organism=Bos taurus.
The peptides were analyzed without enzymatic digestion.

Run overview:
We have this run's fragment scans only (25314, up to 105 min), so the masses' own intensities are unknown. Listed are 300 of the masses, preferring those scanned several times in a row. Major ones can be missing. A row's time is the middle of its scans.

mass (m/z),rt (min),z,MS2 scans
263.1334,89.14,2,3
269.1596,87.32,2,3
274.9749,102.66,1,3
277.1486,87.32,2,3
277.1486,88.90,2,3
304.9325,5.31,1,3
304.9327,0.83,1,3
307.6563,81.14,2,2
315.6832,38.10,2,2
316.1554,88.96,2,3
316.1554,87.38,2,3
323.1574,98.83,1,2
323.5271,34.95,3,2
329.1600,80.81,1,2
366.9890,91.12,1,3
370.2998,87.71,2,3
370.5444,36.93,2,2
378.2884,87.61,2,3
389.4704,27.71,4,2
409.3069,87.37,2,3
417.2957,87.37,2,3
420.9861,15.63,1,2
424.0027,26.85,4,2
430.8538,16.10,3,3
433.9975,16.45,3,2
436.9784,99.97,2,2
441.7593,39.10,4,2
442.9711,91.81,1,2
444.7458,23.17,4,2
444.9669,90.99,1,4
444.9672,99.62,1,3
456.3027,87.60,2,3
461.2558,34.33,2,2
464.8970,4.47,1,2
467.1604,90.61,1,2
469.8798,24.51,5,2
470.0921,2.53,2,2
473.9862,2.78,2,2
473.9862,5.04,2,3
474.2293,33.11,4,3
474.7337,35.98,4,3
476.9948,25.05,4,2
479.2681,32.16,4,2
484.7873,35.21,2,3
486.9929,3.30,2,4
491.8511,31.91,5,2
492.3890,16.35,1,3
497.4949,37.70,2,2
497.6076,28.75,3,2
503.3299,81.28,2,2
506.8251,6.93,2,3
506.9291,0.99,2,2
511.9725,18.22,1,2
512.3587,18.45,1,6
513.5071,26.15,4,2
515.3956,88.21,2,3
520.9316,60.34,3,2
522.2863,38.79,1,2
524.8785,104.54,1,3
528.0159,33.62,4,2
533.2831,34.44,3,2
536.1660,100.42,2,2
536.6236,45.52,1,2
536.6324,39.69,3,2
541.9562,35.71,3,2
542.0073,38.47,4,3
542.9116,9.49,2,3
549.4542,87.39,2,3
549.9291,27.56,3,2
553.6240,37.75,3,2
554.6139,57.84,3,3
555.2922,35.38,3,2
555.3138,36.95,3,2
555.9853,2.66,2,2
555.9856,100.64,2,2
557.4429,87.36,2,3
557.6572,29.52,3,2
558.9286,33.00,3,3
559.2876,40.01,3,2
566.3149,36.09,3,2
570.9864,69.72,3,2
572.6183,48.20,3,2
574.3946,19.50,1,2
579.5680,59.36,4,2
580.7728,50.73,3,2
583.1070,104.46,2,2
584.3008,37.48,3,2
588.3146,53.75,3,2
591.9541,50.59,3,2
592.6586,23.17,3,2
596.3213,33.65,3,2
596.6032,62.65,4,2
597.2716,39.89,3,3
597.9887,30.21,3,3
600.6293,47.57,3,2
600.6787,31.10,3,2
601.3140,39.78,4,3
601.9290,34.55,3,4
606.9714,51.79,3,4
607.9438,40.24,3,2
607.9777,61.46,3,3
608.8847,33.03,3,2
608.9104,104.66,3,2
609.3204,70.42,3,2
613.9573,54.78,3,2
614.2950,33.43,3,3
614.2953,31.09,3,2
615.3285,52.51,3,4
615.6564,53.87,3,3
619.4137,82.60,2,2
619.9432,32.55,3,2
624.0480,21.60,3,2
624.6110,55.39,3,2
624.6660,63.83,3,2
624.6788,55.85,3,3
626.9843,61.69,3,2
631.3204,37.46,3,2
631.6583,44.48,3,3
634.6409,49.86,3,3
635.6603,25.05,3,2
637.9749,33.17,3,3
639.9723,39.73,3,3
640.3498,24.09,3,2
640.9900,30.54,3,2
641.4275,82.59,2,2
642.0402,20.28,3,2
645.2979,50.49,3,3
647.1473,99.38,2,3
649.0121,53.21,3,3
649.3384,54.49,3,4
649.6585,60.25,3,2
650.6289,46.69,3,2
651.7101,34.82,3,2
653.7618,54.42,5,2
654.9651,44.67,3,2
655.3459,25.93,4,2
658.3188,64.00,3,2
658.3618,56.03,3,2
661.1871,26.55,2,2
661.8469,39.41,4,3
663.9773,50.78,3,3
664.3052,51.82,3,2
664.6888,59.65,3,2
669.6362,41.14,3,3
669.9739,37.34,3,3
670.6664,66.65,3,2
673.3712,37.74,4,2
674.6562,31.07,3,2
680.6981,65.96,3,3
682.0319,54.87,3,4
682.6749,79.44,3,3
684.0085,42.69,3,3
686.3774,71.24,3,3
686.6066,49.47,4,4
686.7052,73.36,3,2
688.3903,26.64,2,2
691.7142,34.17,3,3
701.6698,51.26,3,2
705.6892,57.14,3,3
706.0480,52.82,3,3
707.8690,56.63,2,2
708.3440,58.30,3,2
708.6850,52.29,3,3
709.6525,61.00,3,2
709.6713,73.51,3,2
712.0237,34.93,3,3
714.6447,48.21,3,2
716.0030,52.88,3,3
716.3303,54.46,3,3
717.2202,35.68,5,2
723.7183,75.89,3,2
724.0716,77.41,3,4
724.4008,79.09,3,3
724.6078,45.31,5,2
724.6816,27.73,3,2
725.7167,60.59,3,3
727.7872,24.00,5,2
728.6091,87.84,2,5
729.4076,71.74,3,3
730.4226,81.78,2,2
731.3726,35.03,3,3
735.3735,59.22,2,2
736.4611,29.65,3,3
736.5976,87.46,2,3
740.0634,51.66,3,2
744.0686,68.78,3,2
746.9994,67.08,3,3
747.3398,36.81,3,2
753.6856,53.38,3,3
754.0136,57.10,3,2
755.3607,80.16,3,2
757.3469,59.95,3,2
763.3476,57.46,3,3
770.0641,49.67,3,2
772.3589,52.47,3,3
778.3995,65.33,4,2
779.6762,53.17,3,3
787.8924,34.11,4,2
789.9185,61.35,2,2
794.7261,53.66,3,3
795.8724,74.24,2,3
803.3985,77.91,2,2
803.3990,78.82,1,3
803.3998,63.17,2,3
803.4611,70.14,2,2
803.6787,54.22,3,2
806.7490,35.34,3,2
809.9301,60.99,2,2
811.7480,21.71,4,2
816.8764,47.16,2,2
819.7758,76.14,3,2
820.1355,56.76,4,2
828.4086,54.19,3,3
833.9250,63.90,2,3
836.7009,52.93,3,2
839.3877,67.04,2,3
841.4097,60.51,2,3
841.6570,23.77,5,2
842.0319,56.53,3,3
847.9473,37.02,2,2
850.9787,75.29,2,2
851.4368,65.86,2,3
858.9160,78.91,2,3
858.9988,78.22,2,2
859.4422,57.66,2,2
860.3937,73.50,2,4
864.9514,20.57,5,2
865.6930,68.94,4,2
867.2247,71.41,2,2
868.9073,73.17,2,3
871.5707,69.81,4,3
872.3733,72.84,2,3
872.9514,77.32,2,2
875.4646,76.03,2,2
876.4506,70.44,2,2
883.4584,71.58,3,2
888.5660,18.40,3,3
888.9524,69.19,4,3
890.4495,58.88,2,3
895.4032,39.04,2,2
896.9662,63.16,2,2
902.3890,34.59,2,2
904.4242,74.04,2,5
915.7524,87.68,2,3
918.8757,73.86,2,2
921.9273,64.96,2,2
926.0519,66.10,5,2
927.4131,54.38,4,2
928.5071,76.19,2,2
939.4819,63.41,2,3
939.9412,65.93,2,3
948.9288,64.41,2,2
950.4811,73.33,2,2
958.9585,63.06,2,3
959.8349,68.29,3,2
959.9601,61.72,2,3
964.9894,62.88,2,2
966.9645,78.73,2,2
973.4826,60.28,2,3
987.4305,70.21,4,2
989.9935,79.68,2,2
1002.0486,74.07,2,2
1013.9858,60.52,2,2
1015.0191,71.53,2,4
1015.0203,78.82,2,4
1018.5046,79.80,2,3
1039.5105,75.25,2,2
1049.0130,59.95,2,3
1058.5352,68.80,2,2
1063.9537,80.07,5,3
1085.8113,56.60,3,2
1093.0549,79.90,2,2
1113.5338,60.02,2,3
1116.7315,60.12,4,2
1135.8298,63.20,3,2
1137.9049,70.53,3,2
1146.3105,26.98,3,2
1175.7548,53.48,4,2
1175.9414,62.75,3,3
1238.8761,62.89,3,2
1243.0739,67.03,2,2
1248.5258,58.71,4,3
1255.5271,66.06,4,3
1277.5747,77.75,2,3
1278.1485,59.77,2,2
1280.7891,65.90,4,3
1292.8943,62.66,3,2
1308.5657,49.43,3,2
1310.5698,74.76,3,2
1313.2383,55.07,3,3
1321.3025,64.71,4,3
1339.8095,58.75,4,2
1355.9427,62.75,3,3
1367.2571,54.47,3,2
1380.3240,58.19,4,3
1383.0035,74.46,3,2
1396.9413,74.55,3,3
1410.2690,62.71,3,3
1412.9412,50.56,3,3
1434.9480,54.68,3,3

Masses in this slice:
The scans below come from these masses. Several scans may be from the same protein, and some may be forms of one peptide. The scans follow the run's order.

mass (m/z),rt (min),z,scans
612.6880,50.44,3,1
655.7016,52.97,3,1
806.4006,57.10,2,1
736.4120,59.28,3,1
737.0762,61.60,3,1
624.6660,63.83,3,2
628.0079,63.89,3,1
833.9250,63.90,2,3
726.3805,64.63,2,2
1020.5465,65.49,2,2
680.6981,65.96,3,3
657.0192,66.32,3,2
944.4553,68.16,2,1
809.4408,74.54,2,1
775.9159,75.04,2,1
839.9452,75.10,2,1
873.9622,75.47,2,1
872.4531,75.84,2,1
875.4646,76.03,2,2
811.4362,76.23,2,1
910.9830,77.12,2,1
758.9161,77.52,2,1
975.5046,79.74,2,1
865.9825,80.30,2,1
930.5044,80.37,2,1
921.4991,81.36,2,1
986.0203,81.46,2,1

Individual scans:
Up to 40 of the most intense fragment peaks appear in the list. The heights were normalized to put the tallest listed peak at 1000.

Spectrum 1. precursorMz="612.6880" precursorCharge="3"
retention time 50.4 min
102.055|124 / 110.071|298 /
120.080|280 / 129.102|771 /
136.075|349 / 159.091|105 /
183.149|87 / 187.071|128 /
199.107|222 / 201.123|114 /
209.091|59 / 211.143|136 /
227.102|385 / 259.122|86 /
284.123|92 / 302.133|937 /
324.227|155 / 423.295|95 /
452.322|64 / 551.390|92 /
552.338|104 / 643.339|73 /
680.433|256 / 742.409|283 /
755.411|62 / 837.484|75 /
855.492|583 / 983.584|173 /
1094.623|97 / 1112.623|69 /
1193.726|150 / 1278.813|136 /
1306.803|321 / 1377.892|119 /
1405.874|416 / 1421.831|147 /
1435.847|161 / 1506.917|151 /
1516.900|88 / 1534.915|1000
Proposed sequence: IGQKDTVIKPLLVEPEG
Probability correct: 99%
Could also be: none in contention
Protein: Pregnancy zone protein (LOC506828, F1MJK3)
Annotation: 1534.92 is b14, 302.13 is y3, 855.49 is b8, 1405.87 is b13, 227.10 is EP internal, 1306.80 is b12, 742.41 is b7, 199.11 is EP-CO internal, 983.58 is b9, 324.23 is PLL internal, 1506.92 is a14, 1193.73 is b11, 211.14 is PL internal, 1278.81 is a12, 187.07 is y2-H2O, 102.06 is imm. E, 201.12 is TV internal, 552.34 is PLLVE internal, 423.30 is PLLV internal, 284.12 is y3-H2O, 1516.90 is b14-H2O, 183.15 is PL-CO internal, 837.48 is b8-H2O, 643.34 is b6, 452.32 is IKPL internal, 209.09 is EP-H2O internal

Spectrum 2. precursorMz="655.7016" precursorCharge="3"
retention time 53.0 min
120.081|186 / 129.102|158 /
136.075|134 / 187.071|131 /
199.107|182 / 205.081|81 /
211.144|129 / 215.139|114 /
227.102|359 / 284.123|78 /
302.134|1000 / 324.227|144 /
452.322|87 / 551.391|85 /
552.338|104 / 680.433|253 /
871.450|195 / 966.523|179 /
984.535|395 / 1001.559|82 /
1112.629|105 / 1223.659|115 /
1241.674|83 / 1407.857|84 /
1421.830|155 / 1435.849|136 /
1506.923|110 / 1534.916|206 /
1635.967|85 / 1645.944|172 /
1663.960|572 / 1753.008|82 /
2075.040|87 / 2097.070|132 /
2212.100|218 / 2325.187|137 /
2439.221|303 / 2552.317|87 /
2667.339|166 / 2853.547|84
Against scan 1, this peptide measures about 129.04 Da heavier. Recurring here: scan 1's y3. Shifted by that mass: scan 1's b7 to 871.45 (b8 here), b8 to 984.54 (b9 here), b9 to 1112.63 (b10 here), b12 to 1435.85 (b13 here), b13 to 1534.92 (b14 here).
Proposed sequence: EIGQKDTVIKPLLVEPEG
Probability correct: 90%
Could also be: none in contention
Protein: Pregnancy zone protein (LOC506828, F1MJK3)
Annotation: 302.13 is y3, 1663.96 is b15, 984.54 is b9, 227.10 is EP internal, 1534.92 is b14, 871.45 is b8, 199.11 is EP-CO internal, 966.52 is b9-H2O, 1645.94 is b15-H2O, 324.23 is PLL internal, 1435.85 is b13, 187.07 is y2-H2O, 211.14 is PL internal, 215.14 is a2, 1506.92 is a14, 1112.63 is b10, 552.34 is PLLVE internal, 452.32 is IKPL internal, 1635.97 is a15, 1407.86 is a13, 205.08 is y2, 284.12 is y3-H2O

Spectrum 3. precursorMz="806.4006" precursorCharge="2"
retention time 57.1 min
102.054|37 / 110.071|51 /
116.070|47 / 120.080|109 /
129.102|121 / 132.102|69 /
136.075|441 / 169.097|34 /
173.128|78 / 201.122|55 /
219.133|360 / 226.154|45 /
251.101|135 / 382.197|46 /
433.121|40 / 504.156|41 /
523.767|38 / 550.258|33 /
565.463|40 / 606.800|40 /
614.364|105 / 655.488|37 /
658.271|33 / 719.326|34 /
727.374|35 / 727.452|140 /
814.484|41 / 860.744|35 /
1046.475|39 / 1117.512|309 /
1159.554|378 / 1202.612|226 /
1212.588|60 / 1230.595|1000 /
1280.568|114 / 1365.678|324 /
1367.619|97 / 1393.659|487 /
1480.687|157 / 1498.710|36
Proposed sequence: IPKQFISDDDAYSI
Probability correct: 99%
Could also be: none in contention
Protein: Pregnancy zone protein (LOC506828, F1MJK3)
Annotation: 1230.60 is b11, 1393.66 is b12, 136.08 is imm. Y, 1159.55 is b10, 219.13 is y2, 1480.69 is b13, 727.45 is b6, 251.10 is YS internal, 120.08 is imm. F, 614.36 is b5, 132.10 is y1, 1212.59 is b11-H2O, 201.12 is y2-H2O, 382.20 is y3, 226.15 is PK internal, 814.48 is b7, 433.12 is SDDD internal, 606.80 is b11-H2O(2+), 1498.71 is y13

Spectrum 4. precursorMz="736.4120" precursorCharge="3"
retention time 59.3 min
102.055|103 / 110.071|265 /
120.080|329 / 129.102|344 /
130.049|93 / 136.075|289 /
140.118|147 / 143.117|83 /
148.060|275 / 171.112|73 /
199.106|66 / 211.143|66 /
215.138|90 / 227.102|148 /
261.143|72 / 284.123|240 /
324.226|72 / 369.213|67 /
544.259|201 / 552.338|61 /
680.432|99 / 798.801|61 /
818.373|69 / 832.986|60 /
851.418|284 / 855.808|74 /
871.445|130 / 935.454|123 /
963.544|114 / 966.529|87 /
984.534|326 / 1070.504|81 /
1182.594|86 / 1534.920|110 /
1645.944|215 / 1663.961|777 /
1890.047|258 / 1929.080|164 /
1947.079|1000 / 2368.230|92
Relative to scan 2, the neutral mass is about 242.13 Da heavier. Shared peaks include scan 2's b8, b9, b14 and b15. Shifted by that mass: scan 2's y3 to 544.26 (y5 here).
Proposed sequence: EIGQKDTVIKPLLVEPEGIE
Probability correct: 90%
Could also be: none in contention
Protein: Pregnancy zone protein (LOC506828, F1MJK3)
Annotation: 1947.08 is b18, 1663.96 is b15, 984.53 is b9, 148.06 is y1, 1890.05 is b17, 284.12 is PEG internal, 1645.94 is b15-H2O, 544.26 is y5, 1929.08 is b18-H2O, 227.10 is EP internal, 871.45 is b8, 1534.92 is b14, 102.06 is a1, 130.05 is y1-H2O, 215.14 is a2, 966.53 is b9-H2O, 143.12 is IG-CO internal, 171.11 is IG internal, 261.14 is y2, 324.23 is PLL internal, 211.14 is PL internal, 199.11 is EP-CO internal, 552.34 is PLLVE internal

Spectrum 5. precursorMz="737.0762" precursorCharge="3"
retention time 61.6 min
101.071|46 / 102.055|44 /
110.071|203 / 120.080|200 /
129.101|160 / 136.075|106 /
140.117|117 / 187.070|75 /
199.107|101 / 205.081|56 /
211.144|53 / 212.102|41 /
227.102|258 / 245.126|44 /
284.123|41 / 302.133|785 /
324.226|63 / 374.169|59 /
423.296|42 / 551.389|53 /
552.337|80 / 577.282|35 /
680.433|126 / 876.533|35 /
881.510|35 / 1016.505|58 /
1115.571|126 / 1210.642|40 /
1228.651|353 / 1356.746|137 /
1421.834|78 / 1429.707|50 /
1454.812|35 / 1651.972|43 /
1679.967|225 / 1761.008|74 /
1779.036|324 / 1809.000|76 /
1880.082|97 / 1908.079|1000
Against scan 2, the neutral mass is about 244.12 Da heavier. The peaks in common include scan 2's y2 and y3. Moved by the same mass: that scan's b8 to 1115.57 (b10 here), b9 to 1228.65 (b11 here), b10 to 1356.75 (b12 here), b13 to 1679.97 (b15 here), b14 to 1779.04 (b16 here).
Proposed sequence: FPEIGQKDTVIKPLLVEPEG
Probability correct: 99%
Could also be: none in contention
Protein: Pregnancy zone protein (LOC506828, F1MJK3)
Annotation: 1908.08 is b17, 302.13 is y3, 1228.65 is b11, 1779.04 is b16, 227.10 is PE internal, 1679.97 is b15, 120.08 is imm. F, 1356.75 is b12, 1115.57 is b10, 199.11 is PE-CO internal, 1880.08 is a17, 552.34 is PLLVE internal, 187.07 is y2-H2O, 324.23 is PLL internal, 374.17 is b3, 1016.51 is b9, 205.08 is y2, 211.14 is PL internal, 101.07 is imm. Q, 102.06 is imm. E, 245.13 is b2, 1651.97 is a15, 423.30 is PLLV internal, 284.12 is y3-H2O, 1210.64 is b11-H2O, 881.51 is b16-NH3(2+)

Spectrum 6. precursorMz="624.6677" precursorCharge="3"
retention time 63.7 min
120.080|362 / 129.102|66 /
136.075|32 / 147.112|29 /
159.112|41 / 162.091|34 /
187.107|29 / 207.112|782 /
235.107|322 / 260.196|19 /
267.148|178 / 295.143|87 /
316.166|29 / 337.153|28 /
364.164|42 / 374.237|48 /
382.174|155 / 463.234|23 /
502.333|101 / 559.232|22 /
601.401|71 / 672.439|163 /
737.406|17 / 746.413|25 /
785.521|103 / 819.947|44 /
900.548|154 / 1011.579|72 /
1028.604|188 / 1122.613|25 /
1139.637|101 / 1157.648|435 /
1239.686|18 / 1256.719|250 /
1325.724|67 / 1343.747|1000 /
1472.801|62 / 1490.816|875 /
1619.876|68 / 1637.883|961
Proposed sequence: SFFFSVEQDIAVKNLK
Probability correct: 99%
Could also be: none in contention
Protein: Pregnancy zone protein (LOC506828, F1MJK3)
Annotation: 1343.75 is y12, 1637.88 is y14, 1490.82 is y13, 207.11 is a2, 1157.65 is y10, 120.08 is imm. F, 235.11 is b2, 1256.72 is y11, 1028.60 is y9, 267.15 is FF-CO internal, 672.44 is y6, 382.17 is b3, 900.55 is y8, 785.52 is y7, 502.33 is y4, 1139.64 is y10-H2O, 295.14 is FF internal, 1011.58 is y9-NH3, 601.40 is y5, 1619.88 is y14-H2O, 129.10 is y1-H2O, 1472.80 is y13-H2O, 374.24 is y3, 364.16 is b3-H2O, 159.11 is SV-CO internal, 147.11 is y1, 187.11 is SV internal, 260.20 is y2, 1239.69 is y11-NH3

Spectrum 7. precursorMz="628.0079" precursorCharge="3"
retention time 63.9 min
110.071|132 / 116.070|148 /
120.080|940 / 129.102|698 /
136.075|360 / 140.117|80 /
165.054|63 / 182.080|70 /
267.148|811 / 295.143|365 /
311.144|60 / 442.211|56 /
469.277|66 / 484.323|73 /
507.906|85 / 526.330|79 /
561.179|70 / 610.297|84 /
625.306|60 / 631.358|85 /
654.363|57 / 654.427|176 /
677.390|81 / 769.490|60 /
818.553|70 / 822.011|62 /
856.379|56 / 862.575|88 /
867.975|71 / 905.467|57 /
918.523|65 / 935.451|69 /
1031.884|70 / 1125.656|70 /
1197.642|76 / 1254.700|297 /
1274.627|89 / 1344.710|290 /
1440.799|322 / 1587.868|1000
Proposed sequence: FFFSVEQDIAVKNLKP
Probability correct: 99%
Could also be: none in contention
Protein: Pregnancy zone protein (LOC506828, F1MJK3)
Annotation: 1587.87 is y14, 120.08 is imm. F, 267.15 is a2, 295.14 is b2, 1440.80 is y13, 1254.70 is y11, 116.07 is y1, 610.30 is b5-H2O, 677.39 is y12(2+), 484.32 is KNLK internal, 867.98 is y15(2+), 1125.66 is y10, 769.49 is y7, 442.21 is b3

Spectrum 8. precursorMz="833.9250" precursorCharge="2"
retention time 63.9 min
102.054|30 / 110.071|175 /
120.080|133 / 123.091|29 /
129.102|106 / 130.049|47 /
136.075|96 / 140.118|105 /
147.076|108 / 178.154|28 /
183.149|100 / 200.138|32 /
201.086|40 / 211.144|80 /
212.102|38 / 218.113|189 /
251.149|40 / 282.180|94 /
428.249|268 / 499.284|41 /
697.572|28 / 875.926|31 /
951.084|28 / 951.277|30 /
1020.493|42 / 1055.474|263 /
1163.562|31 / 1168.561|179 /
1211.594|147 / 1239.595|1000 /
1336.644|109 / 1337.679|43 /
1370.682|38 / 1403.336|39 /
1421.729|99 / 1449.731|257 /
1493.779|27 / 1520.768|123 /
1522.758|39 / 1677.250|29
Proposed sequence: SFSFRVESDIAPIAQ
Probability correct: 90%
Could also be: none in contention
Protein: Pregnancy zone protein (LOC506828, F1MJK3)
Annotation: 1239.60 is b11, 428.25 is y4, 1055.47 is b9, 1449.73 is b13, 218.11 is y2, 1168.56 is b10, 1211.59 is a11, 120.08 is imm. F, 1520.77 is b14, 1336.64 is b12, 147.08 is y1, 183.15 is PI-CO internal, 1421.73 is a13, 282.18 is IAP internal, 211.14 is PI internal, 130.05 is y1-NH3, 499.28 is y5, 201.09 is y2-NH3, 102.05 is imm. E

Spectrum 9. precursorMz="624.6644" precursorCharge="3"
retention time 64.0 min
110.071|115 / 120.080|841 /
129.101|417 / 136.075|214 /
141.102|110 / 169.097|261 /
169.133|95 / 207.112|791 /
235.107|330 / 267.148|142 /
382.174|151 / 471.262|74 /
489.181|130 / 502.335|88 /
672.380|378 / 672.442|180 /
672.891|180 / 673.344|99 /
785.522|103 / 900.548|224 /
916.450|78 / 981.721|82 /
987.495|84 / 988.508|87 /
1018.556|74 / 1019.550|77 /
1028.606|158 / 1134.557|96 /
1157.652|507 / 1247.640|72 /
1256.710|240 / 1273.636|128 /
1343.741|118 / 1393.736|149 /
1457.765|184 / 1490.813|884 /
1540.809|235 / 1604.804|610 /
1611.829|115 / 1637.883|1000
The same precursor as scan 6 and at about the same time. Shared peaks include scan 6's y7, y8, y9, y10, y11, y12, y13 and y14.
Proposed sequence: SFFFSVEQDIAVKNLK
Probability correct: 90%
Could also be: none in contention
Protein: Pregnancy zone protein (LOC506828, F1MJK3)
Annotation: 1637.88 is y14, 1490.81 is y13, 120.08 is imm. F, 207.11 is a2, 1157.65 is y10, 129.10 is y1-H2O, 672.38 is y12(2+), 235.11 is b2, 1256.71 is y11, 900.55 is y8, 672.44 is y6, 1028.61 is y9, 382.17 is b3, 1343.74 is y12, 785.52 is y7, 502.34 is y4

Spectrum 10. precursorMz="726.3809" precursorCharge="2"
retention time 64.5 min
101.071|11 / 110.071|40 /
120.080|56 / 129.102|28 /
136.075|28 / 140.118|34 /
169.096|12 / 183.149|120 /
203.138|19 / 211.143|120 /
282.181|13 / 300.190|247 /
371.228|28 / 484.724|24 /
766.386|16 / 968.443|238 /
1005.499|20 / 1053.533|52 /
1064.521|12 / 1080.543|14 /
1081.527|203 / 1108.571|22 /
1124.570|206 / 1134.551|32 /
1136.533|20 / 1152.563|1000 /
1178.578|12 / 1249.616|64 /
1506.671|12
Proposed sequence: FSFRVESDIAPIA
Probability correct: 90%
Could also be: none in contention
Protein: Pregnancy zone protein (LOC506828, F1MJK3)
Annotation: 1152.56 is b10, 300.19 is y3, 968.44 is b8, 1124.57 is a10, 1081.53 is b9, 183.15 is PI-CO internal, 211.14 is PI internal, 1249.62 is b11, 120.08 is imm. F, 1053.53 is a9, 1134.55 is b10-H2O, 371.23 is y4, 484.72 is b8(2+), 203.14 is y2, 766.39 is b6, 282.18 is y3-H2O, 169.10 is AP internal

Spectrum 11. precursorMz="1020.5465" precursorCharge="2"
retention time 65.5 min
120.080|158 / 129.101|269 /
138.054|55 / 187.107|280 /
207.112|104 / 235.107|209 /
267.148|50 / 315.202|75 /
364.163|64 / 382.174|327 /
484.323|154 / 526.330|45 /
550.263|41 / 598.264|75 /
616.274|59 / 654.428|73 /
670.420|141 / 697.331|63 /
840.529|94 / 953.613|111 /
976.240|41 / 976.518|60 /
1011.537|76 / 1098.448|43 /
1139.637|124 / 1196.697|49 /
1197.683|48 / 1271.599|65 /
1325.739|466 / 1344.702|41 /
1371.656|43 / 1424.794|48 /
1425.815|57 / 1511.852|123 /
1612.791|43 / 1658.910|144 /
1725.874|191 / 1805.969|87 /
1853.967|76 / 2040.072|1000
Compared with scan 6, the neutral mass is about 168.10 Da heavier. Recurring here: that scan's b2 and b3. Shifted by that mass: that scan's y1 to 315.20 (y3 here), y4 to 670.42 (y6 here), y6 to 840.53 (y8 here), y7 to 953.61 (y9 here), y9 to 1196.70 (y11 here).
Proposed sequence: SFFFSVEQDIAVKNLKPA
Probability correct: 99%
Could also be: none in contention
Protein: Pregnancy zone protein (LOC506828, F1MJK3)
Annotation: 2040.07 is precursor, 1325.74 is y12, 382.17 is b3, 187.11 is y2, 235.11 is b2, 1725.87 is b15, 120.08 is imm. F, 484.32 is KNLK internal, 1658.91 is y15, 670.42 is y6, 1511.85 is y14, 953.61 is y9, 207.11 is a2, 840.53 is y8, 1805.97 is y16, 1011.54 is precursor-H2O(2+), 1853.97 is b16, 315.20 is y3, 598.26 is b5-H2O, 1271.60 is b11, 364.16 is b3-H2O, 697.33 is b6-H2O, 616.27 is b5, 1196.70 is y11, 1424.79 is y13, 1612.79 is b14

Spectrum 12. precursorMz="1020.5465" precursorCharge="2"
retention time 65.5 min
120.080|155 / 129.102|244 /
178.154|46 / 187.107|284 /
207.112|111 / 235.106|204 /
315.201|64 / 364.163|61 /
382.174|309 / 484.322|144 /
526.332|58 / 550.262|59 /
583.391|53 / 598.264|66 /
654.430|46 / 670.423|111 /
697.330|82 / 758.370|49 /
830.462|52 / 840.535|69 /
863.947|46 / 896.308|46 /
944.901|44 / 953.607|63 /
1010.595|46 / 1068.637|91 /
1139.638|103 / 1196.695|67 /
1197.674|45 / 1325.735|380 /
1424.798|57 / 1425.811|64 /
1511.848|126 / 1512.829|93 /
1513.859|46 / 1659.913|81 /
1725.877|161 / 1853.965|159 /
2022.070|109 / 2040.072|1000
Same precursor as scan 11 and at about the same time. The peaks in common include scan 11's y2, y3, y6, y9, y11, y12, y13 and y14.
Proposed sequence: SFFFSVEQDIAVKNLKPA
Probability correct: 99%
Could also be: none in contention
Protein: Pregnancy zone protein (LOC506828, F1MJK3)
Annotation: 2040.07 is precursor, 1325.74 is y12, 382.17 is b3, 187.11 is y2, 235.11 is b2, 1725.88 is b15, 1853.97 is b16, 120.08 is imm. F, 484.32 is KNLK internal, 1511.85 is y14, 207.11 is a2, 670.42 is y6, 1068.64 is y10, 697.33 is b6-H2O, 1196.70 is y11, 598.26 is b5-H2O, 315.20 is y3, 1425.81 is y13+i, 953.61 is y9, 364.16 is b3-H2O, 1424.80 is y13

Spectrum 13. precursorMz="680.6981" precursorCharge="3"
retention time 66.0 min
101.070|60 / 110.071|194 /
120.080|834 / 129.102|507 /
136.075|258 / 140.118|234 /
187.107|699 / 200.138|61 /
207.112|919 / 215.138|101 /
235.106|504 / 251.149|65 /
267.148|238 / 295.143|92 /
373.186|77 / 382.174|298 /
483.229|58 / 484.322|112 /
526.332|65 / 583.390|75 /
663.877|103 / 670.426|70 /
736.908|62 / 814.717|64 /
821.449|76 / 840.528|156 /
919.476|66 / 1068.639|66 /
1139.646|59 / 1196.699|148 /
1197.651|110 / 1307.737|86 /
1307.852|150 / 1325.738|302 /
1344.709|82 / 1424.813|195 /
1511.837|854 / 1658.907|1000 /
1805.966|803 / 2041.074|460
Same neutral mass as scan 11, in a different charge state and at about the same time. Shared peaks include that scan's y6, y8, y11, y12, y13, y14, y15 and y16.
Proposed sequence: SFFFSVEQDIAVKNLKPA
Probability correct: 99%
Could also be: none in contention
Protein: Pregnancy zone protein (LOC506828, F1MJK3)
Annotation: 1658.91 is y15, 207.11 is a2, 1511.84 is y14, 120.08 is imm. F, 1805.97 is y16, 187.11 is y2, 235.11 is b2, 1325.74 is y12, 382.17 is b3, 267.15 is FF-CO internal, 1424.81 is y13, 840.53 is y8, 1196.70 is y11, 484.32 is KNLK internal, 295.14 is FF internal, 1307.74 is y12-H2O, 821.45 is y15-NH3(2+), 670.43 is y6, 1068.64 is y10, 101.07 is imm. Q

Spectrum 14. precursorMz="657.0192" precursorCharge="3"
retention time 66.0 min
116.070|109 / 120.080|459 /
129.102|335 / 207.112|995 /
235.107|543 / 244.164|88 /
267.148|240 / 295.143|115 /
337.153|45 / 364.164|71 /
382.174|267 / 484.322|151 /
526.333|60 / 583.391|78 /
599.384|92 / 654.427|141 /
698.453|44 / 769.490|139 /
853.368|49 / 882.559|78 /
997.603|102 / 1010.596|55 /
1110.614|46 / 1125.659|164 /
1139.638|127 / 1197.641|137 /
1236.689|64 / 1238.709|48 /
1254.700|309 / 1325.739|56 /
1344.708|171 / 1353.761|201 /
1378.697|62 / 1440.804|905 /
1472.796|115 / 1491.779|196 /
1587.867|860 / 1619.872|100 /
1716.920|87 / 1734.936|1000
Compared with scan 13, the neutral mass is about 71.04 Da lighter. Recurring here: that scan's b2 and b3. Moved by the same mass: that scan's y2 to 116.07 (y1 here), y6 to 599.38 (y5 here), y8 to 769.49 (y7 here), y10 to 997.60 (y9 here), y11 to 1125.66 (y10 here).
Proposed sequence: SFFFSVEQDIAVKNLKP
Probability correct: 99%
Could also be: none in contention
Protein: Pregnancy zone protein (LOC506828, F1MJK3)
Annotation: 1734.94 is y15, 207.11 is a2, 1440.80 is y13, 1587.87 is y14, 235.11 is b2, 120.08 is imm. F, 1254.70 is y11, 382.17 is b3, 267.15 is FF-CO internal, 1353.76 is y12, 1125.66 is y10, 484.32 is KNLK internal, 769.49 is y7, 295.14 is FF internal, 116.07 is y1, 997.60 is y9, 599.38 is y5, 244.16 is y2, 1716.92 is y15-H2O, 364.16 is b3-H2O, 1236.69 is y11-H2O, 698.45 is y6

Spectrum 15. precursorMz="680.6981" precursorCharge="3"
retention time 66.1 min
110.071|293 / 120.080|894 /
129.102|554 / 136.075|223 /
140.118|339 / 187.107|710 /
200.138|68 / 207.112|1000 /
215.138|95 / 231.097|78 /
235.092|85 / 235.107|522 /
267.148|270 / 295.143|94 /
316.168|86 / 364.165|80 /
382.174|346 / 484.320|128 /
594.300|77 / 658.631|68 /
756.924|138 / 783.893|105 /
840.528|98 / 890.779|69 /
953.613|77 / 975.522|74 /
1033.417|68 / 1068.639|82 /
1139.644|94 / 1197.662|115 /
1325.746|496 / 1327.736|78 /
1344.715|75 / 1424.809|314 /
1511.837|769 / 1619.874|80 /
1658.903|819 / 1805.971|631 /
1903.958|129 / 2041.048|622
Same precursor as scan 13 and at about the same time. Recurring here: scan 13's y2, y8, y10, y12, y13, y14, y15 and y16.
Proposed sequence: SFFFSVEQDIAVKNLKPA
Probability correct: 99%
Could also be: none in contention
Protein: Pregnancy zone protein (LOC506828, F1MJK3)
Annotation: 207.11 is a2, 120.08 is imm. F, 1658.90 is y15, 1511.84 is y14, 187.11 is y2, 1805.97 is y16, 235.11 is b2, 1325.75 is y12, 382.17 is b3, 1424.81 is y13, 267.15 is FF-CO internal, 484.32 is KNLK internal, 840.53 is y8, 295.14 is FF internal, 1068.64 is y10, 364.17 is b3-H2O, 953.61 is y9

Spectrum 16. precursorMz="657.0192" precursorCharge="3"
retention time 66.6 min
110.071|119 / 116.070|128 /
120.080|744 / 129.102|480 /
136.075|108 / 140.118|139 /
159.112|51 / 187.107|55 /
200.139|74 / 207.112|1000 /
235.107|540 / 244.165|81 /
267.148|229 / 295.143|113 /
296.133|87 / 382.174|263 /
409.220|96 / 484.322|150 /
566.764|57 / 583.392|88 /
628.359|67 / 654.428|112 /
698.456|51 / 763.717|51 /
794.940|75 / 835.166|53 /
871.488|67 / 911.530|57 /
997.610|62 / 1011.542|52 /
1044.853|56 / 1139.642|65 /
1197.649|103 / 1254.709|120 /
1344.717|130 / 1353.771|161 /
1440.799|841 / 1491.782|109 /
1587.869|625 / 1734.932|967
Same precursor as scan 14. Shared peaks include scan 14's y2, y6, y9, y11, y12, y13, y14 and y15.
Proposed sequence: SFFFSVEQDIAVKNLKP
Probability correct: 99%
Could also be: none in contention
Protein: Pregnancy zone protein (LOC506828, F1MJK3)
Annotation: 207.11 is a2, 1734.93 is y15, 1440.80 is y13, 120.08 is imm. F, 1587.87 is y14, 235.11 is b2, 382.17 is b3, 267.15 is FF-CO internal, 1353.77 is y12, 484.32 is KNLK internal, 116.07 is y1, 1254.71 is y11, 295.14 is FF internal, 244.17 is y2, 997.61 is y9, 187.11 is SV internal, 698.46 is y6, 159.11 is SV-CO internal

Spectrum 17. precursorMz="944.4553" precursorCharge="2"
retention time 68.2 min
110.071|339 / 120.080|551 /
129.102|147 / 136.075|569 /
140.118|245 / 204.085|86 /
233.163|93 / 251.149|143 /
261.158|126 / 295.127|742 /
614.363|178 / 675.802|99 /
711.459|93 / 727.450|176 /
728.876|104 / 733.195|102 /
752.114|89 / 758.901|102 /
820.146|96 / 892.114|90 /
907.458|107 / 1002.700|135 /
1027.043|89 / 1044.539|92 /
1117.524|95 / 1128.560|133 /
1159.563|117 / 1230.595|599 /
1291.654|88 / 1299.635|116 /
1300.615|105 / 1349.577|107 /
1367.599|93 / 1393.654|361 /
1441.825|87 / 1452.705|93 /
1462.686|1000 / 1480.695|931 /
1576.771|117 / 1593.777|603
Relative to scan 3, the neutral mass is about 276.11 Da heavier. The peaks in common include that scan's b5, b6, b10, b11, b12 and b13.
Proposed sequence: IPKQFISDDDAYSIFE
Probability correct: 99%
Could also be: none in contention
Protein: Pregnancy zone protein (LOC506828, F1MJK3)
Annotation: 1462.69 is b13-H2O, 1480.70 is b13, 295.13 is y2, 1593.78 is b14, 1230.60 is b11, 136.08 is imm. Y, 120.08 is imm. F, 1393.65 is b12, 614.36 is b5, 727.45 is b6, 261.16 is FI internal, 1576.77 is b14-NH3, 1159.56 is b10, 1452.71 is a13, 233.16 is FI-CO internal, 1044.54 is b9

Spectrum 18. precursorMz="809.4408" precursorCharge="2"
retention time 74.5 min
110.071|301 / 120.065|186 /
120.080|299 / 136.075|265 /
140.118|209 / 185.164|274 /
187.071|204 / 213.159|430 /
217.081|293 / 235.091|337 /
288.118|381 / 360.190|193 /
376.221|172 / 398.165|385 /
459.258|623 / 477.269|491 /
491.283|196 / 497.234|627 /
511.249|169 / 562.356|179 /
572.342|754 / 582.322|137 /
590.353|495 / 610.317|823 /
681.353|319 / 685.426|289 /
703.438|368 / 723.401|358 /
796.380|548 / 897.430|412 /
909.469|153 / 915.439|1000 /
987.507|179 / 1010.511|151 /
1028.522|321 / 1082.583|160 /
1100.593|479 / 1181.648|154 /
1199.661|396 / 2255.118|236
Proposed sequence: LVYTILPNGEVIADT
Probability correct: 99%
Could also be: none in contention
Protein: Pregnancy zone protein (LOC506828, F1MJK3)
Annotation: 915.44 is y9, 610.32 is PNGEVI internal, 572.34 is b5-H2O, 497.23 is PNGEV internal, 459.26 is b4-H2O, 590.35 is b5, 477.27 is b4, 1100.59 is b10, 213.16 is b2, 897.43 is y9-H2O, 1199.66 is b11, 398.17 is PNGE internal, 288.12 is y3-H2O, 703.44 is b6, 235.09 is y2, 1028.52 is y10, 217.08 is y2-H2O, 685.43 is b6-H2O, 185.16 is a2, 136.08 is imm. Y, 187.07 is GE internal, 491.28 is YTIL internal, 120.07 is y1, 562.36 is a5, 376.22 is b3, 1082.58 is b10-H2O, 1181.65 is b11-H2O, 1010.51 is y10-H2O

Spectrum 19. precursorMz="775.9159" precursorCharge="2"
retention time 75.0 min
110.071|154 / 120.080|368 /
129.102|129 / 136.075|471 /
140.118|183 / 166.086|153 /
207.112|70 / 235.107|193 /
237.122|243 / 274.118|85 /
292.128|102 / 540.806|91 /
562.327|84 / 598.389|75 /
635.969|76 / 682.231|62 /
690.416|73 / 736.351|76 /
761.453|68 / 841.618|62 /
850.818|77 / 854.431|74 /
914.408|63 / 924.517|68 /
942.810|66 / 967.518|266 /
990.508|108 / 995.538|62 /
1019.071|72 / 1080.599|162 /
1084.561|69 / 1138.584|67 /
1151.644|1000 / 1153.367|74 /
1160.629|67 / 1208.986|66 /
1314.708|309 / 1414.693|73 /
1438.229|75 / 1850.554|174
Proposed sequence: GSFVYTKALLAYAF
Probability correct: 99%
Could also be: none in contention
Protein: Pregnancy zone protein (LOC506828, F1MJK3)
Annotation: 1151.64 is b11, 136.08 is imm. Y, 120.08 is imm. F, 1314.71 is b12, 967.52 is b9, 237.12 is y2, 235.11 is SF internal, 1080.60 is b10, 166.09 is y1, 292.13 is b3, 540.81 is b10(2+), 274.12 is b3-H2O, 854.43 is b8, 207.11 is SF-CO internal, 1160.63 is y10

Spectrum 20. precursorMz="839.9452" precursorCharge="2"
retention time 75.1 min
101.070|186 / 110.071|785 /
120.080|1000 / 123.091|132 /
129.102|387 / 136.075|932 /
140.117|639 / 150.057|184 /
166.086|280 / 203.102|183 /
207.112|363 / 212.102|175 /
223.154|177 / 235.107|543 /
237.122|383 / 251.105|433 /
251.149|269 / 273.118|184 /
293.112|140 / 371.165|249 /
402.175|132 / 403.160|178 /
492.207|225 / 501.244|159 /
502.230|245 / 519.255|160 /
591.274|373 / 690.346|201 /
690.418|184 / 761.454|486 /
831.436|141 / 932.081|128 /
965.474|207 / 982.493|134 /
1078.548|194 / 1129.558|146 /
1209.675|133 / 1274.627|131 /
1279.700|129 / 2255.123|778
Against scan 19, this peptide measures about 128.06 Da heavier. Shared peaks include scan 19's y1 and y2. Shifted by that mass: that scan's b8 to 982.49 (b9 here), b11 to 1279.70 (b12 here).
Proposed sequence: QGSFVYTKALLAYAF
Probability correct: 90%
Could also be: none in contention
Protein: Pregnancy zone protein (LOC506828, F1MJK3)
Annotation: 120.08 is imm. F, 136.08 is imm. Y, 237.12 is y2, 166.09 is y1, 502.23 is b5-NH3, 965.47 is b9-NH3, 1078.55 is b10-NH3, 101.07 is a1, 273.12 is b3, 403.16 is b4-NH3, 519.26 is b5, 501.24 is b5-H2O, 831.44 is precursor-NH3(2+), 982.49 is b9, 402.18 is b4-H2O, 1279.70 is b12

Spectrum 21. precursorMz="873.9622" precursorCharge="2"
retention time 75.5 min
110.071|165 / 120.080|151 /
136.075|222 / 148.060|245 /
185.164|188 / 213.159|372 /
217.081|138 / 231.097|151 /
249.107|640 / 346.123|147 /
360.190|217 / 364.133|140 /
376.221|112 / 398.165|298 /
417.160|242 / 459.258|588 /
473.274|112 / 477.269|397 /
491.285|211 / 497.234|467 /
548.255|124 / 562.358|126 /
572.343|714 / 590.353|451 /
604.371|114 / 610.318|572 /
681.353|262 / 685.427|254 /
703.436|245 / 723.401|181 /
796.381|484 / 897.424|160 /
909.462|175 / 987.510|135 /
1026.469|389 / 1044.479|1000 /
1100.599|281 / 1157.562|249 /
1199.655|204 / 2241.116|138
Compared with scan 18, the neutral mass is about 129.04 Da heavier. The peaks in common include that scan's b2, b3, b4, b5, b6, b10 and b11. Shifted by that mass: scan 18's y1 to 249.11 (y2 here), y2 to 364.13 (y3 here), y9 to 1044.48 (y10 here), y10 to 1157.56 (y11 here).
Proposed sequence: LVYTILPNGEVIADTE
Probability correct: 99%
Could also be: none in contention
Protein: Pregnancy zone protein (LOC506828, F1MJK3)
Annotation: 1044.48 is y10, 572.34 is b5-H2O, 249.11 is y2, 459.26 is b4-H2O, 610.32 is PNGEVI internal, 497.23 is PNGEV internal, 590.35 is b5, 477.27 is b4, 1026.47 is y10-H2O, 213.16 is b2, 398.17 is PNGE internal, 1100.60 is b10, 685.43 is b6-H2O, 1157.56 is y11, 148.06 is y1, 703.44 is b6, 417.16 is y4-H2O, 136.08 is imm. Y, 491.29 is YTIL internal, 1199.66 is b11, 185.16 is a2, 231.10 is y2-H2O, 346.12 is y3-H2O, 364.13 is y3, 217.08 is DT internal, 562.36 is a5, 548.26 is y5, 376.22 is b3

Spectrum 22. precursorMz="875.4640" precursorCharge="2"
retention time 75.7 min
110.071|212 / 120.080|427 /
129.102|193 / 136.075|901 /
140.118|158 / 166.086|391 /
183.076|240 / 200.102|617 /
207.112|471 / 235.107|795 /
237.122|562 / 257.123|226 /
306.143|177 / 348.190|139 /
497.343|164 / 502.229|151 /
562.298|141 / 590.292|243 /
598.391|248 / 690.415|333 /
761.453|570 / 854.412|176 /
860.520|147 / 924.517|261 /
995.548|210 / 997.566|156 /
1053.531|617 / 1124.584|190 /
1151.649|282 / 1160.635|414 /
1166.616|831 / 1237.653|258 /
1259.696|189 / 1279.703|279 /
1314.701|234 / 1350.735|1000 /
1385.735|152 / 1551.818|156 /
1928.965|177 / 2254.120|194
Against scan 20, this peptide measures about 71.04 Da heavier. The peaks in common include that scan's y1 and y2. Moved by the same mass: scan 20's b5 to 590.29 (b6 here), b9 to 1053.53 (b10 here), b12 to 1350.74 (b13 here).
Proposed sequence: AQGSFVYTKALLAYAF
Probability correct: 99%
Could also be: none in contention
Protein: Pregnancy zone protein (LOC506828, F1MJK3)
Annotation: 1350.74 is b13, 136.08 is imm. Y, 1166.62 is b11, 235.11 is SF internal, 200.10 is b2, 1053.53 is b10, 237.12 is y2, 207.11 is SF-CO internal, 120.08 is imm. F, 1160.64 is y10, 166.09 is y1, 1279.70 is b12, 590.29 is b6, 183.08 is b2-NH3, 257.12 is b3, 1259.70 is y11, 306.14 is AYA internal, 997.57 is y9, 562.30 is a6, 348.19 is LAY internal

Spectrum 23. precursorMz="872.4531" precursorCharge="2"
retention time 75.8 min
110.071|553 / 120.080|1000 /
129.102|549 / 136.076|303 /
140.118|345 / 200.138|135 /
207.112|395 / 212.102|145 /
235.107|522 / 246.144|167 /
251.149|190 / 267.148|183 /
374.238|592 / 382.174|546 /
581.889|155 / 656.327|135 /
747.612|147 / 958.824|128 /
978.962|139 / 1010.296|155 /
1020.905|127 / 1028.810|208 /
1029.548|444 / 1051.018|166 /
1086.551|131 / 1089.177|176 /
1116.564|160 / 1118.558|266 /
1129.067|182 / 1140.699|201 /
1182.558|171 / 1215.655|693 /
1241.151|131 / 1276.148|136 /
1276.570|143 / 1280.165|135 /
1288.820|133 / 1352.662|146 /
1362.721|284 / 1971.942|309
Against scan 9, this peptide measures about 128.08 Da lighter. Recurring here: that scan's b2 and b3. Shifted by that mass: scan 9's y12 to 1215.66 (y11 here), y13 to 1362.72 (y12 here).
Proposed sequence: SFFFSVEQDIAVKNL
Probability correct: 90%
Could also be: none in contention
Protein: Pregnancy zone protein (LOC506828, F1MJK3)
Annotation: 120.08 is imm. F, 1215.66 is y11, 374.24 is y3, 382.17 is b3, 235.11 is b2, 1029.55 is y9, 207.11 is a2, 1362.72 is y12, 246.14 is y2

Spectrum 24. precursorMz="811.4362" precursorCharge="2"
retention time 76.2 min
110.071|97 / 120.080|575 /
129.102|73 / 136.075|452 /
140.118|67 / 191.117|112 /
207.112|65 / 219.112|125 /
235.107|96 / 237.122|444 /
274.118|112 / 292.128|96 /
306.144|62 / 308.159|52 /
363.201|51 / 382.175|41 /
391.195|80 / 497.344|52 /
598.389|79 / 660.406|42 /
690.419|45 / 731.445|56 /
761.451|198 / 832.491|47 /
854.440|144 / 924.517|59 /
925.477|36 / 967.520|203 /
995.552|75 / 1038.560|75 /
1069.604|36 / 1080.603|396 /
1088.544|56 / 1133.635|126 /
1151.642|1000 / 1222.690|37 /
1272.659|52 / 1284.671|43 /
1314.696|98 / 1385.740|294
Against scan 19, this peptide measures about 71.04 Da heavier. The peaks in common include scan 19's b3, b8, b9, b10, b11 and b12. Shifted by that mass: scan 19's y1 to 237.12 (y2 here), y2 to 308.16 (y3 here).
Proposed sequence: GSFVYTKALLAYAFA
Probability correct: 99%
Could also be: none in contention
Protein: Pregnancy zone protein (LOC506828, F1MJK3)
Annotation: 1151.64 is b11, 120.08 is imm. F, 136.08 is imm. Y, 237.12 is y2, 1080.60 is b10, 1385.74 is b13, 967.52 is b9, 854.44 is b8, 1133.64 is b11-H2O, 219.11 is y2-H2O, 274.12 is b3-H2O, 1314.70 is b12, 292.13 is b3, 235.11 is SF internal, 391.20 is b4, 207.11 is SF-CO internal, 306.14 is AYA internal, 308.16 is y3, 363.20 is a4, 382.18 is YAF internal

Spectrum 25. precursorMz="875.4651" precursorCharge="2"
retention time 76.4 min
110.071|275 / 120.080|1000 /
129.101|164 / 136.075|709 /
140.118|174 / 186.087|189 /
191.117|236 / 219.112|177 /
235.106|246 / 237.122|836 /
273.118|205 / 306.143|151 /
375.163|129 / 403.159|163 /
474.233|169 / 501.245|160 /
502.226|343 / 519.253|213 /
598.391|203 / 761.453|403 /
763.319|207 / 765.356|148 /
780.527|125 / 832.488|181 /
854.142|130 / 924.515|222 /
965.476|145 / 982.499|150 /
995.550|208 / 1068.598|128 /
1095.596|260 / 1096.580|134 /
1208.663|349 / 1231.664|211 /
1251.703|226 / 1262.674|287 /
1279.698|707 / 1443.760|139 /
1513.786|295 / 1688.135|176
Against scan 20, this peptide measures about 71.04 Da heavier. The peaks in common include that scan's b3, b5, b9 and b12. Moved by the same mass: scan 20's y1 to 237.12 (y2 here).
Proposed sequence: QGSFVYTKALLAYAFA
Probability correct: 99%
Could also be: none in contention
Protein: Pregnancy zone protein (LOC506828, F1MJK3)
Annotation: 120.08 is imm. F, 237.12 is y2, 136.08 is imm. Y, 1279.70 is b12, 1208.66 is b11, 502.23 is b5-NH3, 1513.79 is b14, 1262.67 is b12-NH3, 235.11 is SF internal, 1251.70 is a12, 519.25 is b5, 1231.66 is y11, 273.12 is b3, 186.09 is b2, 219.11 is y2-H2O, 403.16 is b4-NH3, 501.25 is b5-H2O, 306.14 is AYA internal, 982.50 is b9, 765.36 is b7-H2O, 965.48 is b9-NH3, 1068.60 is y10

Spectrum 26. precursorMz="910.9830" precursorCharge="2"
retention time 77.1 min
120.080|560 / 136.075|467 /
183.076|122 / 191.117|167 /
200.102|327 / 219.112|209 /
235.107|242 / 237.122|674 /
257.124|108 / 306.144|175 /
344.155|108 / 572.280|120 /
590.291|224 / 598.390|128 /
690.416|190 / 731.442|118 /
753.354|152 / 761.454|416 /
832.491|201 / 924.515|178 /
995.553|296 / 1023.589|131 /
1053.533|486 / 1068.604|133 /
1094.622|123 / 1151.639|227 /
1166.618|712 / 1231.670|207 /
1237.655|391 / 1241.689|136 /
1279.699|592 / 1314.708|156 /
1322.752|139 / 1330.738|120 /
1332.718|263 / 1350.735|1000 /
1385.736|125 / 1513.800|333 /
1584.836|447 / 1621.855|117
Against scan 25, this peptide measures about 71.04 Da heavier. Shared peaks include that scan's y2, y10 and y11. Moved by the same mass: that scan's b2 to 257.12 (b3 here), b3 to 344.16 (b4 here), b5 to 590.29 (b6 here), b9 to 1053.53 (b10 here), b11 to 1279.70 (b12 here).
Proposed sequence: AQGSFVYTKALLAYAFA
Probability correct: 99%
Could also be: none in contention
Protein: Pregnancy zone protein (LOC506828, F1MJK3)
Annotation: 1350.74 is b13, 1166.62 is b11, 237.12 is y2, 1279.70 is b12, 120.08 is imm. F, 1053.53 is b10, 136.08 is imm. Y, 1584.84 is b15, 1513.80 is b14, 200.10 is b2, 1332.72 is b13-H2O, 235.11 is SF internal, 590.29 is b6, 219.11 is y2-H2O, 1231.67 is y11, 306.14 is AYA internal, 753.35 is b7, 1068.60 is y10, 183.08 is b2-NH3, 572.28 is b6-H2O, 1330.74 is y12, 1621.86 is y15, 257.12 is b3, 344.16 is b4

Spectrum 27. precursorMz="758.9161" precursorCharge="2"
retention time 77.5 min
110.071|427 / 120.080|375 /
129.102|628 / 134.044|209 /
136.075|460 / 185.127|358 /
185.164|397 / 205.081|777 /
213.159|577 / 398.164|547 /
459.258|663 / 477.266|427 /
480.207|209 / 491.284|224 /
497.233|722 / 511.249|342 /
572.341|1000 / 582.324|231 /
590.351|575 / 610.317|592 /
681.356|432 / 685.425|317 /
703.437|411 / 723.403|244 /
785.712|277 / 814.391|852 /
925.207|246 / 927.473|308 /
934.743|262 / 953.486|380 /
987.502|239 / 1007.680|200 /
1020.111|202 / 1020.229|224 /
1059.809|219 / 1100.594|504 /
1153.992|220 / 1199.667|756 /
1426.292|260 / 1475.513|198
Relative to scan 18, the neutral mass is about 101.05 Da lighter. Shared peaks include scan 18's b2, b4, b5, b6, b10 and b11. Moved by the same mass: that scan's y2 to 134.04 (y1 here), y9 to 814.39 (y8 here), y10 to 927.47 (y9 here).
Proposed sequence: LVYTILPNGEVIAD
Probability correct: 99%
Could also be: none in contention
Protein: Pregnancy zone protein (LOC506828, F1MJK3)
Annotation: 572.34 is b5-H2O, 814.39 is y8, 205.08 is y2, 1199.67 is b11, 497.23 is PNGEV internal, 459.26 is b4-H2O, 610.32 is PNGEVI internal, 213.16 is b2, 590.35 is b5, 398.16 is PNGE internal, 1100.59 is b10, 136.08 is imm. Y, 477.27 is b4, 703.44 is b6, 185.16 is a2, 185.13 is IA internal, 685.43 is b6-H2O, 927.47 is y9, 491.28 is YTIL internal, 134.04 is y1

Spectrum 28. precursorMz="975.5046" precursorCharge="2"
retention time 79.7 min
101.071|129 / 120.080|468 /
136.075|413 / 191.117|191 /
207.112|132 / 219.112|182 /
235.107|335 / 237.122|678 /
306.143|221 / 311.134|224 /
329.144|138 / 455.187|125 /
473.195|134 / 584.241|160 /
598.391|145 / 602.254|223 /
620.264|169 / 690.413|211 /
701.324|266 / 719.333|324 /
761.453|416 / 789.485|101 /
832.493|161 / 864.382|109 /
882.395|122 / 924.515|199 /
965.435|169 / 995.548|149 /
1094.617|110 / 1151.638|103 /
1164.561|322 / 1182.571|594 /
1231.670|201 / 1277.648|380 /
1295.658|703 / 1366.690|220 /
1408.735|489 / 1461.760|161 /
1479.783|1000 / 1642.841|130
Compared with scan 26, this peptide measures about 129.04 Da heavier. The peaks in common include scan 26's y2 and y11. Moved by the same mass: scan 26's b2 to 329.14 (b3 here), b4 to 473.20 (b5 here), b6 to 719.33 (b7 here), b7 to 882.40 (b8 here), b10 to 1182.57 (b11 here).
Proposed sequence: EAQGSFVYTKALLAYAFA
Probability correct: 99%
Could also be: none in contention
Protein: Pregnancy zone protein (LOC506828, F1MJK3)
Annotation: 1479.78 is b14, 1295.66 is b12, 237.12 is y2, 1182.57 is b11, 1408.74 is b13, 120.08 is imm. F, 136.08 is imm. Y, 1277.65 is b12-H2O, 235.11 is SF internal, 719.33 is b7, 1164.56 is b11-H2O, 701.32 is b7-H2O, 311.13 is b3-H2O, 602.25 is b6-H2O, 306.14 is AYA internal, 1231.67 is y11, 219.11 is y2-H2O, 620.26 is b6, 965.44 is b9-H2O, 1461.76 is b14-H2O, 329.14 is b3, 473.20 is b5, 207.11 is SF-CO internal, 1642.84 is b15, 101.07 is imm. Q, 455.19 is b5-H2O, 882.40 is b8, 864.38 is b8-H2O

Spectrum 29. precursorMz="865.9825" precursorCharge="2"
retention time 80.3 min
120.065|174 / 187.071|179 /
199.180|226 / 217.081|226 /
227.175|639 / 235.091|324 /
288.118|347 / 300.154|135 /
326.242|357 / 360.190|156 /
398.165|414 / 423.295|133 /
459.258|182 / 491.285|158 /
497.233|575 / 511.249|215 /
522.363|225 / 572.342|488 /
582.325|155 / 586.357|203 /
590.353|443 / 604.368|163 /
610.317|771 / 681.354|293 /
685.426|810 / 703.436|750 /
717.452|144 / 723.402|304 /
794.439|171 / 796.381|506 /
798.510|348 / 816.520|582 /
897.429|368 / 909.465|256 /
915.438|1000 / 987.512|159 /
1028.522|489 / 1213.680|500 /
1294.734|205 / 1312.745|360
Relative to scan 18, the neutral mass is about 113.08 Da heavier. Shared peaks include scan 18's y1, y2, y9 and y10. Moved by the same mass: that scan's b2 to 326.24 (b3 here), b4 to 590.35 (b5 here), b5 to 703.44 (b6 here), b6 to 816.52 (b7 here), b10 to 1213.68 (b11 here).
Proposed sequence: LLVYTILPNGEVIADT
Probability correct: 99%
Could also be: none in contention
Protein: Pregnancy zone protein (LOC506828, F1MJK3)
Annotation: 915.44 is y9, 685.43 is b6-H2O, 610.32 is PNGEVI internal, 703.44 is b6, 227.18 is b2, 816.52 is b7, 497.23 is PNGEV internal, 1213.68 is b11, 1028.52 is y10, 572.34 is b5-H2O, 590.35 is b5, 398.17 is PNGE internal, 897.43 is y9-H2O, 1312.75 is b12, 326.24 is b3, 798.51 is b7-H2O, 288.12 is y3-H2O, 235.09 is y2, 217.08 is y2-H2O, 199.18 is a2, 1294.73 is b12-H2O, 187.07 is GE internal, 120.07 is y1, 491.29 is YTIL internal, 300.15 is IAD internal

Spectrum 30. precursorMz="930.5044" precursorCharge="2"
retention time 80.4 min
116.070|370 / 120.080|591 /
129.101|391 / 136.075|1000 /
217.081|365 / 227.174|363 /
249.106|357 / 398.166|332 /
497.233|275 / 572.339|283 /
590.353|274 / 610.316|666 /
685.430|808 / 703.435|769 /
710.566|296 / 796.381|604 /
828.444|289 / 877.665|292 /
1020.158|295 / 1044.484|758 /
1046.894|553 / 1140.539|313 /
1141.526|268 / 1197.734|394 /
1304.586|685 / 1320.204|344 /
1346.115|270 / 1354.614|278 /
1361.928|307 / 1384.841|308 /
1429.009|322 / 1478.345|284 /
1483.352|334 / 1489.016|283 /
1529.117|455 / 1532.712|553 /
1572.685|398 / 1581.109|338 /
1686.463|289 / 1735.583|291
Against scan 21, the neutral mass is about 113.08 Da heavier. Shared peaks include that scan's y2 and y10. Shifted by that mass: that scan's b4 to 590.35 (b5 here), b5 to 703.44 (b6 here).
Proposed sequence: LLVYTILPNGEVIADTE
Probability correct: 90%
Could also be: none in contention
Protein: Pregnancy zone protein (LOC506828, F1MJK3)
Annotation: 136.08 is imm. Y, 685.43 is b6-H2O, 703.44 is b6, 1044.48 is y10, 610.32 is PNGEVI internal, 227.17 is b2, 249.11 is y2, 398.17 is PNGE internal, 1140.54 is y11-NH3, 572.34 is b5-H2O, 497.23 is PNGEV internal, 590.35 is b5

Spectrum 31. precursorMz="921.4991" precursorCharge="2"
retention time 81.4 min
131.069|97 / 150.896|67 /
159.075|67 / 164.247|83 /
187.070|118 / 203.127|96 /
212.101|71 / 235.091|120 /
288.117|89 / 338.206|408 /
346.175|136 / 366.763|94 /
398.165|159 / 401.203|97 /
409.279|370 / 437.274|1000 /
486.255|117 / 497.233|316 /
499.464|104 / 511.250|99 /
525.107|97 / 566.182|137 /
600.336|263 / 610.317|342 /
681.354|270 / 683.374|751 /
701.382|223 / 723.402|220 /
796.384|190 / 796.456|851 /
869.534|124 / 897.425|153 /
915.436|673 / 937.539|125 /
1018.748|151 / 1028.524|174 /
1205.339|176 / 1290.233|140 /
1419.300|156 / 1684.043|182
Relative to scan 29, this peptide measures about 111.03 Da heavier. Recurring here: that scan's y2, y9 and y10. Shifted by that mass: scan 29's b2 to 338.21 (b3 here), b3 to 437.27 (b4 here), b5 to 701.38 (b6 here).
Proposed sequence: [Gln->pyro-Glu]-QLLVYTILPNGEVIADT
Probability correct: 90%
Could also be: none in contention
Protein: Pregnancy zone protein (LOC506828, F1MJK3)
Annotation: 437.27 is b4, 796.46 is b7-H2O, 683.37 is b6-H2O, 915.44 is y9, 338.21 is b3, 409.28 is a4, 610.32 is PNGEVI internal, 497.23 is PNGEV internal, 600.34 is b5, 701.38 is b6, 1028.52 is y10, 398.17 is PNGE internal, 897.43 is y9-H2O, 235.09 is y2, 187.07 is GE internal, 401.20 is y4-H2O, 288.12 is y3-H2O, 212.10 is PN internal, 159.08 is GE-CO internal

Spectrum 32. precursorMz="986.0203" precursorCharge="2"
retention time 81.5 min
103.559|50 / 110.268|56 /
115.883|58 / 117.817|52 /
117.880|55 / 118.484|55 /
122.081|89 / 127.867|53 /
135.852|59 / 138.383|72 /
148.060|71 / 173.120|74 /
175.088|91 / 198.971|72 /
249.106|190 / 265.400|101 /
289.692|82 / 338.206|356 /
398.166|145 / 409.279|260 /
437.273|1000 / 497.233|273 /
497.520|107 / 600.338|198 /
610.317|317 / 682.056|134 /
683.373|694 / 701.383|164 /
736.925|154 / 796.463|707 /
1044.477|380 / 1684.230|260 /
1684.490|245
Relative to scan 31, the neutral mass is about 129.04 Da heavier. Shared peaks include scan 31's b3, b4, b5 and b6. Moved by the same mass: that scan's y9 to 1044.48 (y10 here).
Proposed sequence: [Gln->pyro-Glu]-QLLVYTILPNGEVIADTE
Probability correct: 90%
Could also be: none in contention
Protein: Pregnancy zone protein (LOC506828, F1MJK3)
Annotation: 437.27 is b4, 796.46 is b7-H2O, 683.37 is b6-H2O, 1044.48 is y10, 338.21 is b3, 610.32 is PNGEVI internal, 497.23 is PNGEV internal, 409.28 is a4, 600.34 is b5, 249.11 is y2, 701.38 is b6, 398.17 is PNGE internal, 148.06 is y1

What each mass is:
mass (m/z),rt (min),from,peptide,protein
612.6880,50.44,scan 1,IGQKDTVIKPLLVEPEG,Pregnancy zone protein (F1MJK3)
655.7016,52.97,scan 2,EIGQKDTVIKPLLVEPEG,Pregnancy zone protein (F1MJK3)
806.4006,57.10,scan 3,IPKQFISDDDAYSI,Pregnancy zone protein (F1MJK3)
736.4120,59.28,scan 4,EIGQKDTVIKPLLVEPEGIE,Pregnancy zone protein (F1MJK3)
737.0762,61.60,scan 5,FPEIGQKDTVIKPLLVEPEG,Pregnancy zone protein (F1MJK3)
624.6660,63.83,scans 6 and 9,SFFFSVEQDIAVKNLK,Pregnancy zone protein (F1MJK3)
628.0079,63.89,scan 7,FFFSVEQDIAVKNLKP,Pregnancy zone protein (F1MJK3)
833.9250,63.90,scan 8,SFSFRVESDIAPIAQ,Pregnancy zone protein (F1MJK3)
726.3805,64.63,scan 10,FSFRVESDIAPIA,Pregnancy zone protein (F1MJK3)
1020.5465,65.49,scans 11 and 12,SFFFSVEQDIAVKNLKPA,Pregnancy zone protein (F1MJK3)
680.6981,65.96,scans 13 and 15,SFFFSVEQDIAVKNLKPA,Pregnancy zone protein (F1MJK3)
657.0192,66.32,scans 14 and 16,SFFFSVEQDIAVKNLKP,Pregnancy zone protein (F1MJK3)
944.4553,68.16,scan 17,IPKQFISDDDAYSIFE,Pregnancy zone protein (F1MJK3)
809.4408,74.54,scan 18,LVYTILPNGEVIADT,Pregnancy zone protein (F1MJK3)
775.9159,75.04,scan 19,GSFVYTKALLAYAF,Pregnancy zone protein (F1MJK3)
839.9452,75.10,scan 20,QGSFVYTKALLAYAF,Pregnancy zone protein (F1MJK3)
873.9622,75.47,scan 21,LVYTILPNGEVIADTE,Pregnancy zone protein (F1MJK3)
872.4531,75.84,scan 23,SFFFSVEQDIAVKNL,Pregnancy zone protein (F1MJK3)
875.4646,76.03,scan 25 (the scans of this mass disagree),QGSFVYTKALLAYAFA,Pregnancy zone protein (F1MJK3)
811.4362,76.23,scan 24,GSFVYTKALLAYAFA,Pregnancy zone protein (F1MJK3)
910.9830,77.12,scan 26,AQGSFVYTKALLAYAFA,Pregnancy zone protein (F1MJK3)
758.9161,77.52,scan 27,LVYTILPNGEVIAD,Pregnancy zone protein (F1MJK3)
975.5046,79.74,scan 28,EAQGSFVYTKALLAYAFA,Pregnancy zone protein (F1MJK3)
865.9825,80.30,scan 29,LLVYTILPNGEVIADT,Pregnancy zone protein (F1MJK3)
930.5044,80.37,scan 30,LLVYTILPNGEVIADTE,Pregnancy zone protein (F1MJK3)
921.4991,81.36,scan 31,[Gln->pyro-Glu]-QLLVYTILPNGEVIADT,Pregnancy zone protein (F1MJK3)
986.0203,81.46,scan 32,[Gln->pyro-Glu]-QLLVYTILPNGEVIADTE,Pregnancy zone protein (F1MJK3)

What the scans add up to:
- Scans 1, 2, 3, 4, 5, 6, 7, 8, 9, 10, 11, 12, 13, 14, 15, 16, 17, 18, 19, 20, 21, 22, 23, 24, 25, 26, 27, 28, 29, 30, 31 and 32: 27 peptides of Pregnancy zone protein (LOC506828, F1MJK3). These scans cover residues 521-552, 653-668, 905-926, 1152-1169 and 1443-1460 of its 1491 residues.